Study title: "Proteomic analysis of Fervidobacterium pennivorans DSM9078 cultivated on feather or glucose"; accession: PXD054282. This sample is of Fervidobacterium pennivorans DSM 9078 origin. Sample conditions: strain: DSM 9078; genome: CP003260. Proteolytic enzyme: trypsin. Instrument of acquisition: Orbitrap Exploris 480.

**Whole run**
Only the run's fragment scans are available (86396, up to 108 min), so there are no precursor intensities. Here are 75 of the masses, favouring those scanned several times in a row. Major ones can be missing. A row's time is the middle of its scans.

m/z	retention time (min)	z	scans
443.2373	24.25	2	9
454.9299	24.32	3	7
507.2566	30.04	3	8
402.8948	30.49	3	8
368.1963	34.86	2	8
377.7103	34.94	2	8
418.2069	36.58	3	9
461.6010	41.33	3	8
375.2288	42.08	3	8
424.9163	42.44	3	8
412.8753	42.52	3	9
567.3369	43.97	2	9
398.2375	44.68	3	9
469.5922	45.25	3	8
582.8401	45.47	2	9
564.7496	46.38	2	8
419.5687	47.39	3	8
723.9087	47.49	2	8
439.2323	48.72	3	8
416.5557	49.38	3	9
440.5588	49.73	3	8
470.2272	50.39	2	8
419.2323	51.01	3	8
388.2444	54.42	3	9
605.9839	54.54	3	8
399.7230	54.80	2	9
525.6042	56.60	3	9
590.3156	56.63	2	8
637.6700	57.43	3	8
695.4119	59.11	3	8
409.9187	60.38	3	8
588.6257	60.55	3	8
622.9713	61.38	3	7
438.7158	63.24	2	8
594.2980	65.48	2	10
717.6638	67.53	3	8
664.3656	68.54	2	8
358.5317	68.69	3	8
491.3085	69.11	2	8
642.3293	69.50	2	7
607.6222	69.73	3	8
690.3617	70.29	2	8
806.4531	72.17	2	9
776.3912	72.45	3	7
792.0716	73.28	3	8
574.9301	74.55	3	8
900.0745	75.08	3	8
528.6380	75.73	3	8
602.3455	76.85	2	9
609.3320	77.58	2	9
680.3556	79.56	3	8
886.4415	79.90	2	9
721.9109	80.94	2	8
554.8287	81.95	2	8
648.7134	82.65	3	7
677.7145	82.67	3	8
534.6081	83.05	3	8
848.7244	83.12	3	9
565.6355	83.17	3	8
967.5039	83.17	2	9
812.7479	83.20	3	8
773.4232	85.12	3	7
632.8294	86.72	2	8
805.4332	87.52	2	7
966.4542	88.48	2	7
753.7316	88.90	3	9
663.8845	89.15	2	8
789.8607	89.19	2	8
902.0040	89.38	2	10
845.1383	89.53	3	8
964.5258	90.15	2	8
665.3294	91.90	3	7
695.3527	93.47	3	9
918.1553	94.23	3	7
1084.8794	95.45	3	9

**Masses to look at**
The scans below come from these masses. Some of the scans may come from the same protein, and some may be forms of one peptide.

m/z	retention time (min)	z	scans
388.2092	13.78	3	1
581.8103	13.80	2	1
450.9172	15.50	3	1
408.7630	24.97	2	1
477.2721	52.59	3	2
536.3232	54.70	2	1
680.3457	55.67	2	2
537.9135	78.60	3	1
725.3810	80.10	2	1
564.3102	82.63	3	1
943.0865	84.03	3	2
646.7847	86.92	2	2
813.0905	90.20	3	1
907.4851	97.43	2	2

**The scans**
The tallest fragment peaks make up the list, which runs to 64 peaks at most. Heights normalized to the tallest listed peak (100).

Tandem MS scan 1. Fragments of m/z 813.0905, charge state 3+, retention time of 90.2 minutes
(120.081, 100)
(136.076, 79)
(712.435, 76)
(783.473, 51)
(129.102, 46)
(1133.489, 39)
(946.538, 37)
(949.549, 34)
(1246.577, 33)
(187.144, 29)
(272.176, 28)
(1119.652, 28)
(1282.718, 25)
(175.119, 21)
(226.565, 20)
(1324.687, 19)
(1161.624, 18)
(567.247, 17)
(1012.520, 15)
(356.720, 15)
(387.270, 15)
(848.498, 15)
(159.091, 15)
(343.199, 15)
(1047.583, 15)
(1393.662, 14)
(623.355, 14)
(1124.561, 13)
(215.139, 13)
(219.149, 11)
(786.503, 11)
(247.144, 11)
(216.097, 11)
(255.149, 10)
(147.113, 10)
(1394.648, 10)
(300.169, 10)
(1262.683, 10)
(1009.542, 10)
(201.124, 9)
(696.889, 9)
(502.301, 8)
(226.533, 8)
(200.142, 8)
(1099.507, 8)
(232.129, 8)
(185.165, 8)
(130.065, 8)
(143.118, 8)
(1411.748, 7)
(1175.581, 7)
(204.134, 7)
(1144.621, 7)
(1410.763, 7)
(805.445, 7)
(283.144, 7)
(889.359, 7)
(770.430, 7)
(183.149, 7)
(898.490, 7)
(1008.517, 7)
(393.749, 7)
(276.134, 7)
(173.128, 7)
Fragment ions: imm(F) (120.081); imm(Y) (136.076); y6 (712.435); y7 (783.473); y8 (946.538); y1 (175.119); y10 (1161.624); b8 (1012.520); y6++ (356.720); y3 (387.270); y9 (1047.583); b5 (623.355); int. TN (216.097); y11 (1262.683); y4 (502.301); b9 (1175.581); b6 (770.430); b7 (898.490); int. FQ (276.134)
Top hit: KFIAYFQNYTNTYAPLDVLR
How sure: secure, 99%
Likely interfering peptide: TIQYGITGYIILGGR (2+), giving b2 (215.139); b3 (343.199); y8 (848.498); y9 (949.549); y11 (1119.652); y12 (1282.718)

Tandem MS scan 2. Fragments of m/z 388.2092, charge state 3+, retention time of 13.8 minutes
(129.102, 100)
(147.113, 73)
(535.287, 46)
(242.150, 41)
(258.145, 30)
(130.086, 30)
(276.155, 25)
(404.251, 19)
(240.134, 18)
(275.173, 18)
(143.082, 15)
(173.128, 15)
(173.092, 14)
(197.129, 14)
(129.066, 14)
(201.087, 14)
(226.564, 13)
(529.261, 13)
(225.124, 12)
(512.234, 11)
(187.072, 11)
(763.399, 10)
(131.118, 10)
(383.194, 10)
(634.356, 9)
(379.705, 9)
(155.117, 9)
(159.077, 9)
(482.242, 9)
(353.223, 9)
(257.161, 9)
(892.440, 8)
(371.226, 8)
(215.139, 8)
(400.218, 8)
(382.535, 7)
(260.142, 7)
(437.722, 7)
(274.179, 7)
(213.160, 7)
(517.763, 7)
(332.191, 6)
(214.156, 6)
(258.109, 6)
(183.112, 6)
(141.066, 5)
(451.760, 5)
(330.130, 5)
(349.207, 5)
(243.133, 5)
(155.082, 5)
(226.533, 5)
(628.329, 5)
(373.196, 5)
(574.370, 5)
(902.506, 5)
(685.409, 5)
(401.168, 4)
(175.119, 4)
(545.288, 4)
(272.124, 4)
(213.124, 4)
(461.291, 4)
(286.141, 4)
Fragment ions: y1-H2O (129.102); y1 (147.113); y4 (535.287); y2-H2O (258.145); y1-NH3 (130.086); y2 (276.155); y3 (404.251); int. LEK (371.226); parent-NH3+++ (382.535); y5++ (332.191); b2 (258.109); b5 (628.329)
Top hit: EQLEKMKEK
How sure: secure, 99%

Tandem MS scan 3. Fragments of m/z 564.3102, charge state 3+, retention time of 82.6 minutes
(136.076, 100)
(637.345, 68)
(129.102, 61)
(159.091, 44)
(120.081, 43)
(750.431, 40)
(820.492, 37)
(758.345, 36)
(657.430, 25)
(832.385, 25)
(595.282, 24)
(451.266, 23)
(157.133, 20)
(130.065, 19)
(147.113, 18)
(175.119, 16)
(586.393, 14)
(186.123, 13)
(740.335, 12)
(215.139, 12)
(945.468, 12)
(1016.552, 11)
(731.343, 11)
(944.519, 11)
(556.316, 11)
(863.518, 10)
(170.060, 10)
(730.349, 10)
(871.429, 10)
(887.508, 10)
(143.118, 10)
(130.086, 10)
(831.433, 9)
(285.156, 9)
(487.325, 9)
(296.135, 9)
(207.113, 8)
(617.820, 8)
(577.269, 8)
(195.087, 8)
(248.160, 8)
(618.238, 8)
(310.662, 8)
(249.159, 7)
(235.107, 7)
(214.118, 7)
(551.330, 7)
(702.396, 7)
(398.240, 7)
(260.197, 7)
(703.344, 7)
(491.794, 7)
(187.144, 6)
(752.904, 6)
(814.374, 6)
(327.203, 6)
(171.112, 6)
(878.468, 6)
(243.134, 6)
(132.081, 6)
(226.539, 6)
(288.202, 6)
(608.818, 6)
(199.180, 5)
Fragment ions: imm(Y) (136.076); y1-H2O (129.102); y7 (820.492); b7 (758.345); y6 (657.430); b6 (595.282); y1 (147.113); y5 (586.393); b7-H2O (740.335); a7 (730.349); b8 (871.429); y1-NH3 (130.086); int. AVN (285.156); y4 (487.325); b3 (296.135); b6-H2O (577.269); b2 (195.087); int. AVNL (398.240); y2 (260.197); y3++ (187.144); int. VNL (327.203)
Top hit: GHTLGEYIYAVNLLK
How sure: secure, 99%

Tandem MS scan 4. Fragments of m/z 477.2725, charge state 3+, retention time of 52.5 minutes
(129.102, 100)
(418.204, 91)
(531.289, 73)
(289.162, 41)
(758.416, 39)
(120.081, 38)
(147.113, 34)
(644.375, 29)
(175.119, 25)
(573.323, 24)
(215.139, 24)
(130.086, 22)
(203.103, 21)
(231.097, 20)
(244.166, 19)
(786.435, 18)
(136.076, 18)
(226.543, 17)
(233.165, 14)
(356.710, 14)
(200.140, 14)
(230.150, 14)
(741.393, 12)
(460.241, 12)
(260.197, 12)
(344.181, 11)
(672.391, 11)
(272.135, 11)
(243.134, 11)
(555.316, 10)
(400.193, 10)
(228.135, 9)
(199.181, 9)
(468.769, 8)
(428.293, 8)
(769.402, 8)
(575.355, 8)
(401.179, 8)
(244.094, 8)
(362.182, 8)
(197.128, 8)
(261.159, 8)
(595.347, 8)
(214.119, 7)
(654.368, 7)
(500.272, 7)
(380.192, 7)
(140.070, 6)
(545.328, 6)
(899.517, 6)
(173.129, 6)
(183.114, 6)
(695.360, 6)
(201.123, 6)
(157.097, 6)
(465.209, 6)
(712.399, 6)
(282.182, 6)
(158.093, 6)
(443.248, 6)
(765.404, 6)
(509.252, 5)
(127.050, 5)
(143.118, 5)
Fragment ions: y3 (418.204); y4 (531.289); y2 (289.162); y6 (758.416); y5 (644.375); y1 (175.119); b5 (573.323); int. EI-CO (215.139); int. TE-CO (203.103); int. TE (231.097); b7 (786.435); int. NL-CO (200.140); b2 (230.150); y6-NH3 (741.393); b4 (460.241); int. TEI (344.181); b6 (672.391); y2-NH3 (272.135); int. EI (243.134); b5-H2O (555.316); y3-H2O (400.193); int. NL (228.135); b7-NH3 (769.402); y3-NH3 (401.179); int. EN (244.094); int. VN (214.119); a5 (545.328); b8 (899.517); b3-H2O++ (157.097); y1-NH3 (158.093); int. TEIV (443.248)
Top hit: TKTEIVNLIENR
How sure: secure, 98%

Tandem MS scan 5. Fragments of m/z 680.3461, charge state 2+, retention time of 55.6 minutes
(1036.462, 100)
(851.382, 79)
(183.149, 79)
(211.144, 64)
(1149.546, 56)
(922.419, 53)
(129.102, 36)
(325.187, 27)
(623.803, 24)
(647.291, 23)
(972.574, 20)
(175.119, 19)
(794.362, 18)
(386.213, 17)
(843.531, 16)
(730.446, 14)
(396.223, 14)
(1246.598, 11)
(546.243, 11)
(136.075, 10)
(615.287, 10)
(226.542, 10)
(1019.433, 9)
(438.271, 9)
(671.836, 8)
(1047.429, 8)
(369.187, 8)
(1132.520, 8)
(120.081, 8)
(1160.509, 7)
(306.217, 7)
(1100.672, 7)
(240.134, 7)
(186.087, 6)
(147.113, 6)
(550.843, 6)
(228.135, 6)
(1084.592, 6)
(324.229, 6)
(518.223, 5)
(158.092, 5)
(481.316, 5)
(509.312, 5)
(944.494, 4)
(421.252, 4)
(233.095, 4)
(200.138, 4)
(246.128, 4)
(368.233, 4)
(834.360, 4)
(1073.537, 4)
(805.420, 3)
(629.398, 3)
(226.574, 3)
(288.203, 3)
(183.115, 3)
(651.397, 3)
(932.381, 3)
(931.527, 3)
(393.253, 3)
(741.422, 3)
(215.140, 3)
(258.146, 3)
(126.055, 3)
Fragment ions: y9 (1036.462); y7 (851.382); a2 (183.149); b2 (211.144); y10 (1149.546); y8 (922.419); int. PLN (325.187); y11++ (623.803); y5 (647.291); y1 (175.119); y6 (794.362); y3 (386.213); int. PLNA (396.223); y11 (1246.598); y4 (546.243); y11-NH3++ (615.287); y9-NH3 (1019.433); b4 (438.271); parent-NH3++ (671.836); y3-NH3 (369.187); y10-NH3 (1132.520); imm(F) (120.081); b3-H2O (306.217); int. NA (186.087); int. LN (228.135); b3 (324.229); y1-NH3 (158.092); a5 (481.316); b5 (509.312); int. LN-CO (200.138); y7-NH3 (834.360)
Top hit: LPLNAGFTC(cam)PNR
How sure: secure, 99%

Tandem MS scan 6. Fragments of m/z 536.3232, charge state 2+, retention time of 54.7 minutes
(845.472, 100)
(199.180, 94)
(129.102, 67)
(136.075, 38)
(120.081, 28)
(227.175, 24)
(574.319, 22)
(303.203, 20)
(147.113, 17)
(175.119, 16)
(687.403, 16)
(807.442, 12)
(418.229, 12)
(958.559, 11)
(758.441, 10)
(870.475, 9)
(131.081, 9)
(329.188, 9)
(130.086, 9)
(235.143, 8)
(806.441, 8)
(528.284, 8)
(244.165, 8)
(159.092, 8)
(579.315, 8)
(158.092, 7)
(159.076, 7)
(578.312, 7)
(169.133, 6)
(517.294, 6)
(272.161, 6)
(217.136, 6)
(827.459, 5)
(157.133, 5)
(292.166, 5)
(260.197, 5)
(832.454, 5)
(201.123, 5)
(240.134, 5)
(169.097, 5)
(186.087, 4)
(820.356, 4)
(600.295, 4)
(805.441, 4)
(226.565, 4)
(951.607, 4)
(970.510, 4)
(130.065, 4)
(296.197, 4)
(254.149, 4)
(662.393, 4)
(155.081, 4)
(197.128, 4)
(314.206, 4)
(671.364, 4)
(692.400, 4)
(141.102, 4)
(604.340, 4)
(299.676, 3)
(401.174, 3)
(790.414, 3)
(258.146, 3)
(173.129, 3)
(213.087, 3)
Fragment ions: y9 (845.472); a2 (199.180); y1-H2O (129.102); b2 (227.175); y6 (574.319); y3 (303.203); y1 (147.113); y7 (687.403); y4 (418.229); y10 (958.559); y8 (758.441); int. SA-CO (131.081); y1-NH3 (130.086); int. SA (159.076); y5 (517.294); int. ISA (272.161); y9-H2O (827.459); int. IS (201.123); b3-H2O (296.197); int. ISA-H2O (254.149); b3 (314.206); int. IS-CO (173.129)
Top hit: IISALGVDGVK
How sure: secure, 99%

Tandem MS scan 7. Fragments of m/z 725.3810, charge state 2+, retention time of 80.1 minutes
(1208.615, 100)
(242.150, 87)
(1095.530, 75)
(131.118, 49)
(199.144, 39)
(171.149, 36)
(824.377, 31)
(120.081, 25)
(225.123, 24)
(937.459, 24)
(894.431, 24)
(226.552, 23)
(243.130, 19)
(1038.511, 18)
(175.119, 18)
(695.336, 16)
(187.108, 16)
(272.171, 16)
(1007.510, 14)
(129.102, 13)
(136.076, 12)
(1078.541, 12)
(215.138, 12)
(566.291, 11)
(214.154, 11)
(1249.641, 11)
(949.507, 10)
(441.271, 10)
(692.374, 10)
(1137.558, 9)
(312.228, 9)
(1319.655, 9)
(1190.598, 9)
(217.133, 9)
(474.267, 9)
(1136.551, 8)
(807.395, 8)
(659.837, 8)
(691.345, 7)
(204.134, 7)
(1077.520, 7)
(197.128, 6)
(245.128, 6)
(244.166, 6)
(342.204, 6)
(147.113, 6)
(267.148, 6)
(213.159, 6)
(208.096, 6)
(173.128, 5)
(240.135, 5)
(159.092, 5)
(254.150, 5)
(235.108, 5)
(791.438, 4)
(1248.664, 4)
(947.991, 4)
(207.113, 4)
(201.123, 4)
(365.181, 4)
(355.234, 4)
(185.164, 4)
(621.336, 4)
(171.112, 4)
Fragment ions: y10 (1208.615); b2 (242.150); y9 (1095.530); y6 (824.377); b2-NH3 (225.123); y7 (937.459); y8 (1038.511); y1 (175.119); y5 (695.336); imm(Y) (136.076); int. TL (215.138); y4 (566.291); a2 (214.154); y11-NH3 (1319.655); y10-H2O (1190.598); y11-H2O++ (659.837); y9-H2O (1077.520); int. TL-H2O (197.128); b3 (355.234); int. LG (171.112)
Top hit: LQLGTLEEYVER
How sure: secure, 99%
Likely interfering peptide: VVLEISDAFGNVGK (2+), giving y1 (147.113); b2 (199.144); y2 (204.134); b3 (312.228); b4 (441.271); y5 (474.267); y6 (621.336); y7 (692.374); y8 (807.395); y9 (894.431); y10 (1007.510); y11 (1136.551); y12 (1249.641)

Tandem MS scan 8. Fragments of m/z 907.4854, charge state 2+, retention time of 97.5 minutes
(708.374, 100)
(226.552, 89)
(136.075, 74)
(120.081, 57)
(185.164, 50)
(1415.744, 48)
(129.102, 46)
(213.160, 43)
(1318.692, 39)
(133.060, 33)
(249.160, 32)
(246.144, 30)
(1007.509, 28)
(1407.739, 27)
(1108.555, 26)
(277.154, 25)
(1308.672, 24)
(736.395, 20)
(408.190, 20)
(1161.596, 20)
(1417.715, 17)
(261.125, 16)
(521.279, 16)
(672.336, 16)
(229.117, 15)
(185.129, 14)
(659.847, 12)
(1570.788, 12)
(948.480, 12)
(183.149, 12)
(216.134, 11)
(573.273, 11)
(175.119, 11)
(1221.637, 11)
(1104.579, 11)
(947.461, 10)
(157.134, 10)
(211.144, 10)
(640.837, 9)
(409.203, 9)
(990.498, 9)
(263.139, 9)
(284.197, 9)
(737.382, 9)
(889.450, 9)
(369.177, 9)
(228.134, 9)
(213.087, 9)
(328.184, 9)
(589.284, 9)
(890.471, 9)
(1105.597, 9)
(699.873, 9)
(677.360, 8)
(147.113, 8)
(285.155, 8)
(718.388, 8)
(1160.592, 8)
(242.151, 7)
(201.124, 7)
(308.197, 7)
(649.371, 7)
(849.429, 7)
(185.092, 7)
Fragment ions: y13++ (708.374); imm(F) (120.081); a2 (185.164); y13 (1415.744); b2 (213.160); y12 (1318.692); y9 (1007.509); y10 (1108.555); y12++ (659.847); y1 (175.119); y11 (1221.637); b3 (284.197); y5 (589.284); int. PPL (308.197); y7 (849.429)
Top hit: LVADPPLTGTLFGNWGR
How sure: secure, 99%

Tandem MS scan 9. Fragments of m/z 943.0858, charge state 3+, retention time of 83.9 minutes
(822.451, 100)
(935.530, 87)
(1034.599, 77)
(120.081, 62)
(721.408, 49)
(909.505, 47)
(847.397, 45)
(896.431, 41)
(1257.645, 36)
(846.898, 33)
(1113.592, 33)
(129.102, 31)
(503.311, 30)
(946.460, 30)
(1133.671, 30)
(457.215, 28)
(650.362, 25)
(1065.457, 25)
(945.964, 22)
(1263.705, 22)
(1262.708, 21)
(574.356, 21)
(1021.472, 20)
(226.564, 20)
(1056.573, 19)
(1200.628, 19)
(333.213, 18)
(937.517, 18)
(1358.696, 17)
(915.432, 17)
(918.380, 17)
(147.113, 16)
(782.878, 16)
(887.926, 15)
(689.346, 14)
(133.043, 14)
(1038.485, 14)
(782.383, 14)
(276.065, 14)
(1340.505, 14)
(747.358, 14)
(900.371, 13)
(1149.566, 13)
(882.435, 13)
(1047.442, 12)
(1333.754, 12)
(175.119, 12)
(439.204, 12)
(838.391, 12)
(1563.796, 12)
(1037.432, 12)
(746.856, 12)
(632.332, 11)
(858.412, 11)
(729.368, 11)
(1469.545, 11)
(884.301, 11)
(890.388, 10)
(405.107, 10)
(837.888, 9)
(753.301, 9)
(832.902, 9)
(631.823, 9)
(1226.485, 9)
Fragment ions: imm(F) (120.081); y9 (909.505); y13 (1257.645); y11 (1113.592); y1-H2O (129.102); y5 (503.311); b4 (457.215); b9 (1065.457); y6 (574.356); y10 (1056.573); y12 (1200.628); y3 (333.213); y14 (1358.696); b8 (918.380); y1 (147.113); imm(C(cam)) (133.043); b11 (1340.505); b8-H2O (900.371); b9-H2O (1047.442); b4-H2O (439.204); b12 (1469.545); a8 (890.388); int. C(cam)DE (405.107); b7-H2O (753.301)
Top hit: ENGRPGC(cam)FFC(cam)DETGSGFSTFAGLSVK
How sure: secure, 99%

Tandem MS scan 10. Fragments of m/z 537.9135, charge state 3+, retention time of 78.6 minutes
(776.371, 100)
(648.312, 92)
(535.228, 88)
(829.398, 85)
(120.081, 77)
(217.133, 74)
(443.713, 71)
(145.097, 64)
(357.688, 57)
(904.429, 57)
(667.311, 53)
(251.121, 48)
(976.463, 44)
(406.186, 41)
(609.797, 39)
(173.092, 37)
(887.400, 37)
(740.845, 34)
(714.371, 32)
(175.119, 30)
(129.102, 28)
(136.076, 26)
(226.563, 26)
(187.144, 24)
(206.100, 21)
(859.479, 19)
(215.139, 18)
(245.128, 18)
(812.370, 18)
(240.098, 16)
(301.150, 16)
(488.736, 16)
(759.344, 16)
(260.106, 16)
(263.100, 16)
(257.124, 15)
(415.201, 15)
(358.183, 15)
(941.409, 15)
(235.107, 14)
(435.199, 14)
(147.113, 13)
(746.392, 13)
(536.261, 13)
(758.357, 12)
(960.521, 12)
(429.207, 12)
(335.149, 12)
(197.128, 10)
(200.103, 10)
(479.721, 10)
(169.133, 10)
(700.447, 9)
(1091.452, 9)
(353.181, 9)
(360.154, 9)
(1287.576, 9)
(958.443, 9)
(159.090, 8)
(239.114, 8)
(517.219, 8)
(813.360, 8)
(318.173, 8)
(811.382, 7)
Fragment ions: y6 (829.398); imm(F) (120.081); y5++ (357.688); y10++ (667.311); a2 (251.121); y9++ (609.797); y11++ (740.845); y5 (714.371); y1 (175.119); imm(Y) (136.076); y6-NH3 (812.370); y6++ (415.201); y7-NH3 (941.409); y8++ (536.261); y7++ (479.721); y7 (958.443); y6-H2O (811.382)
Top hit: MFDFLEDGYRYR
How sure: secure, 99%

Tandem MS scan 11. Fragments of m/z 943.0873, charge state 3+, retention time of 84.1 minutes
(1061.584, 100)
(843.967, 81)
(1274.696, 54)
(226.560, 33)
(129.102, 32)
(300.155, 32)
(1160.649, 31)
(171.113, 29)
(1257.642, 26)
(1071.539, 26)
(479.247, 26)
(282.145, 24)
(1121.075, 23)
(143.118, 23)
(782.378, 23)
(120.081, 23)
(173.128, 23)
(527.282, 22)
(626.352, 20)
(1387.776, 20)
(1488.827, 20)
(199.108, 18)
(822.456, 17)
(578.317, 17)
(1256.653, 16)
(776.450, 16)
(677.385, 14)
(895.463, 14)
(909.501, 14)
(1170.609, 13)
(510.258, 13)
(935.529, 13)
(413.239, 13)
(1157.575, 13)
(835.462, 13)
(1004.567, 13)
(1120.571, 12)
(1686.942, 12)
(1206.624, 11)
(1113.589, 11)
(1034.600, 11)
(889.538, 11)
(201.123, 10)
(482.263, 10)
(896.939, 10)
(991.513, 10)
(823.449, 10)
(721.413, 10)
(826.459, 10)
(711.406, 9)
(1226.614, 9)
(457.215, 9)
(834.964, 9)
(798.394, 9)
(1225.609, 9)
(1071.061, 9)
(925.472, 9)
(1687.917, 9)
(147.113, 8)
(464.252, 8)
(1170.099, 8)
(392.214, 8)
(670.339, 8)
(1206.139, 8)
The same precursor as scan 9 and at about the same time. Shared peaks include scan 9's b4, y1, y9, y11 and y13.
Fragment ions: y1-H2O (129.102); y13 (1257.642); imm(F) (120.081); y8 (822.456); y9 (909.501); y11 (1113.589); y7 (721.413); b4 (457.215); y1 (147.113)
Top hit: ENGRPGC(cam)FFC(cam)DETGSGFSTFAGLSVK
How sure: probable, 90%
Likely interfering peptide: SIPTTLNVGDIVVVSGSTK (2+), giving b2 (201.123); y4 (392.214); y5 (479.247); y7 (677.385); y8 (776.450); b8 (826.459); y9 (889.538); y11 (1061.584); y12 (1160.649); y13 (1274.696); y14 (1387.776); y15 (1488.827)

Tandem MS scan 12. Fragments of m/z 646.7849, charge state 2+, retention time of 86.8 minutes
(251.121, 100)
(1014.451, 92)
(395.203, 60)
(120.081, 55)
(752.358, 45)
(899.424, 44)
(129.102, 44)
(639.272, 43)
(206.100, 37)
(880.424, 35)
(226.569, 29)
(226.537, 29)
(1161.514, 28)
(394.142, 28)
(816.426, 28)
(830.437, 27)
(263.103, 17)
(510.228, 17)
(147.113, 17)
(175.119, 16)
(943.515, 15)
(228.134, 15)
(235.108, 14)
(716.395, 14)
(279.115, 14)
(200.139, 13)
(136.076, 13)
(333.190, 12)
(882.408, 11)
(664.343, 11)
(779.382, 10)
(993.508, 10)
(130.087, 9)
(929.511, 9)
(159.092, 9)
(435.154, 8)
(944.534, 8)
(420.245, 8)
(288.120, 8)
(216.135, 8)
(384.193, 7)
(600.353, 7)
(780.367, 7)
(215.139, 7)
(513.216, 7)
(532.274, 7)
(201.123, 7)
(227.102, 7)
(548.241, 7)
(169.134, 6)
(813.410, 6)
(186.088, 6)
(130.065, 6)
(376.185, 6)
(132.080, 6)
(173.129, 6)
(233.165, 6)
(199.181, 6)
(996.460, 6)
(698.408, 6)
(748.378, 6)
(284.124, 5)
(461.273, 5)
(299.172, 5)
Against scan 10, the neutral mass is about 319.16 Da lighter. The peaks in common include scan 10's y1. Moved by the same mass: that scan's y5 to 395.203 (y3 here), y6 to 510.228 (y4 here), y7 to 639.272 (y5 here).
Fragment ions: a2 (251.121); y8 (1014.451); y3 (395.203); imm(F) (120.081); y6 (752.358); y7 (899.424); y5 (639.272); y9 (1161.514); b3 (394.142); int. FD (263.103); y4 (510.228); y1 (175.119); int. FD-CO (235.108); b2 (279.115); imm(Y) (136.076); int. DFL (376.185)
Top hit: MFDFLEDGYR
How sure: secure, 99%
Likely interfering peptide: SKTTNLANLITDAM(ox)LWK (3+), giving y1 (147.113); b2 (216.135); y2 (333.190); b5 (532.274); y5 (664.343); b7 (716.395); b8 (830.437); y7 (880.424); b9 (943.515); y8 (993.508)

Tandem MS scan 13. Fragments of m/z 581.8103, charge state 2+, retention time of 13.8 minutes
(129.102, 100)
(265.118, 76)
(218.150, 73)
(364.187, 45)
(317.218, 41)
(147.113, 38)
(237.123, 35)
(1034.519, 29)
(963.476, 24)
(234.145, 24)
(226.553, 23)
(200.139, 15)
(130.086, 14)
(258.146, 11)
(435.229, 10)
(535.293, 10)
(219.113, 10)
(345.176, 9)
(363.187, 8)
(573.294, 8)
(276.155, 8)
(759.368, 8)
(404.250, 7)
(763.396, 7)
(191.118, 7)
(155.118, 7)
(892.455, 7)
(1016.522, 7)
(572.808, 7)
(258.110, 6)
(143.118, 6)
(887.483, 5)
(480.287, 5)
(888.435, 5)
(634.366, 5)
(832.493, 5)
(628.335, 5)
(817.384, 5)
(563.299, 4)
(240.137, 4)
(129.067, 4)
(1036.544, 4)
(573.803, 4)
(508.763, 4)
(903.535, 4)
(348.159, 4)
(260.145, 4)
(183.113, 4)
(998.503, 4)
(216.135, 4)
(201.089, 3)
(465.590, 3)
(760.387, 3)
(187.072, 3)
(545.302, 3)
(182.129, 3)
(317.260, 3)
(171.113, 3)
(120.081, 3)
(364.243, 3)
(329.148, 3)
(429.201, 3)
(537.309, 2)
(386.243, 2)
Same neutral mass as scan 2, in a different charge state and at about the same time. Shared peaks include that scan's b2, b5, y1, y2, y3 and y4.
Fragment ions: y1-H2O (129.102); y1 (147.113); y1-NH3 (130.086); y2-H2O (258.146); b7-H2O++ (435.229); y4 (535.293); parent-NH3++ (573.294); y2 (276.155); b6 (759.368); y3 (404.250); b8 (1016.522); parent-H2O++ (572.808); b2 (258.110); b7 (887.483); b5 (628.335); b8++ (508.763); b8-H2O (998.503); y3-H2O (386.243)
Top hit: EQLEKMKEK
How sure: secure, 98%

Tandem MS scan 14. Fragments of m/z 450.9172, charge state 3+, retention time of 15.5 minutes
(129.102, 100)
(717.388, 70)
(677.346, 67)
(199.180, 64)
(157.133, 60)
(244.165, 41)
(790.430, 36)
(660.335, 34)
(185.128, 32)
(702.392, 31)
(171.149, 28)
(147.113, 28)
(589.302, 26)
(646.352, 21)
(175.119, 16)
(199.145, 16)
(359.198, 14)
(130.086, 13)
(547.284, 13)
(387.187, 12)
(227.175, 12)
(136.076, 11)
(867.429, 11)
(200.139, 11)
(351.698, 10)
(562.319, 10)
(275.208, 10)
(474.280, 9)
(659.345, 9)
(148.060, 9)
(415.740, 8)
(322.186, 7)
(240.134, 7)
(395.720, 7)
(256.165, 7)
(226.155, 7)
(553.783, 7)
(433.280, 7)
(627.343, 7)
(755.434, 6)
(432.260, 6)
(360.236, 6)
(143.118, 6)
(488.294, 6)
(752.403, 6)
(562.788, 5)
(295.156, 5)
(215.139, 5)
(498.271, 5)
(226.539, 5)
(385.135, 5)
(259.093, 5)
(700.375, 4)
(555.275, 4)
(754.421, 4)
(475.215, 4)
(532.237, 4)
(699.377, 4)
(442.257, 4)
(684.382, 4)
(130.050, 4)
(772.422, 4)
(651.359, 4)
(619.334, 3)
Fragment ions: a2 (199.180); y1 (175.119); b2 (227.175); imm(Y) (136.076); y7 (867.429); y9-H2O++ (553.783); y3 (360.236); y4 (488.294); y6 (752.403); y9++ (562.788); y8++ (498.271); y5 (651.359); y10++ (619.334)
Top hit: LIEKDTYQGKR
How sure: secure, 99%

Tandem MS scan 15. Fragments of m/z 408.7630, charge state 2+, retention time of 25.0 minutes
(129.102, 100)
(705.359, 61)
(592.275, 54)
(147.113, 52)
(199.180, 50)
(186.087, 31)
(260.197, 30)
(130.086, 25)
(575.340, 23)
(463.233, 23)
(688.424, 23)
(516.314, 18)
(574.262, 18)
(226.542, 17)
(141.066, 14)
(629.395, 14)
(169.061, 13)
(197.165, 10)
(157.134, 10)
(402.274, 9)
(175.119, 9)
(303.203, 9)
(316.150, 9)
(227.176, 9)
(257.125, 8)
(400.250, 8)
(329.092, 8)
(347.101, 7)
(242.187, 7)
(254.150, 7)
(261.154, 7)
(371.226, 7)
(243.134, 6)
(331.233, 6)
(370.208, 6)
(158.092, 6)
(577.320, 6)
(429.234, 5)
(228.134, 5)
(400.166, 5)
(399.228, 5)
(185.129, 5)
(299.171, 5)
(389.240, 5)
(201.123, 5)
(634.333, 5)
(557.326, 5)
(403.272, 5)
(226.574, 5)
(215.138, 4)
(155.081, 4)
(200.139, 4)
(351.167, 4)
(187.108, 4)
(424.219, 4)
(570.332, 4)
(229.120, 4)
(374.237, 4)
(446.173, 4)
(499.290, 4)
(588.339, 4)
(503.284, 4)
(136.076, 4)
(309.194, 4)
Fragment ions: y1-H2O (129.102); y1 (147.113); y2 (260.197); y1-NH3 (130.086); y5 (575.340); y6 (688.424); int. SVE (316.150); parent-NH3++ (400.250); b2 (242.187); y3-H2O (371.226); int. LSVE (429.234); y3 (389.240); b5 (557.326)
Top hit: KLSVELK
How sure: probable, 95%
Likely interfering peptide: ANINAALK (2+), giving b2 (186.087); b3 (299.171); y3 (331.233); y4 (402.274); y5 (516.314); y6 (629.395)

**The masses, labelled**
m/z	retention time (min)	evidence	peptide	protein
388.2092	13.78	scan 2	EQLEKMKEK	TIGR01212 family radical SAM protein (A0A7C4VWP5)
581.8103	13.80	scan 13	EQLEKMKEK	TIGR01212 family radical SAM protein (A0A7C4VWP5)
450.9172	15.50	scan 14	LIEKDTYQGKR	TIGR01212 family radical SAM protein (A0A7C4VWP5)
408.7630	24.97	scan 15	KLSVELK	TIGR01212 family radical SAM protein (A0A7C4VWP5)
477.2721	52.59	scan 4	TKTEIVNLIENR	TIGR01212 family radical SAM protein (A0A7C4VWP5)
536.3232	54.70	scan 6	IISALGVDGVK	TIGR01212 family radical SAM protein (A0A7C4VWP5)
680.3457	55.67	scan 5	LPLNAGFTC(cam)PNR	TIGR01212 family radical SAM protein (A0A7C4VWP5)
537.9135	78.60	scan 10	MFDFLEDGYRYR	TIGR01212 family radical SAM protein (A0A7C4VWP5)
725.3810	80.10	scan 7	LQLGTLEEYVER	a variant or close relative of TIGR01212 family radical SAM protein (A0A7C4VWP5)
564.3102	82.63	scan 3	GHTLGEYIYAVNLLK	TIGR01212 family radical SAM protein (A0A7C4VWP5)
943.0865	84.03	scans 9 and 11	ENGRPGC(cam)FFC(cam)DETGSGFSTFAGLSVK	TIGR01212 family radical SAM protein (A0A7C4VWP5)
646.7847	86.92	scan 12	MFDFLEDGYR	TIGR01212 family radical SAM protein (A0A7C4VWP5)
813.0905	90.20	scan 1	KFIAYFQNYTNTYAPLDVLR	TIGR01212 family radical SAM protein (A0A7C4VWP5)
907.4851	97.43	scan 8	LVADPPLTGTLFGNWGR	TIGR01212 family radical SAM protein (A0A7C4VWP5)

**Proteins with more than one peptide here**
- Scans 1, 2, 3, 4, 5, 6, 7, 8, 9, 10, 11, 12, 13, 14 and 15: 13 peptides of TIGR01212 family radical SAM protein (ENT72_07740, A0A7C4VWP5) or of its close relatives.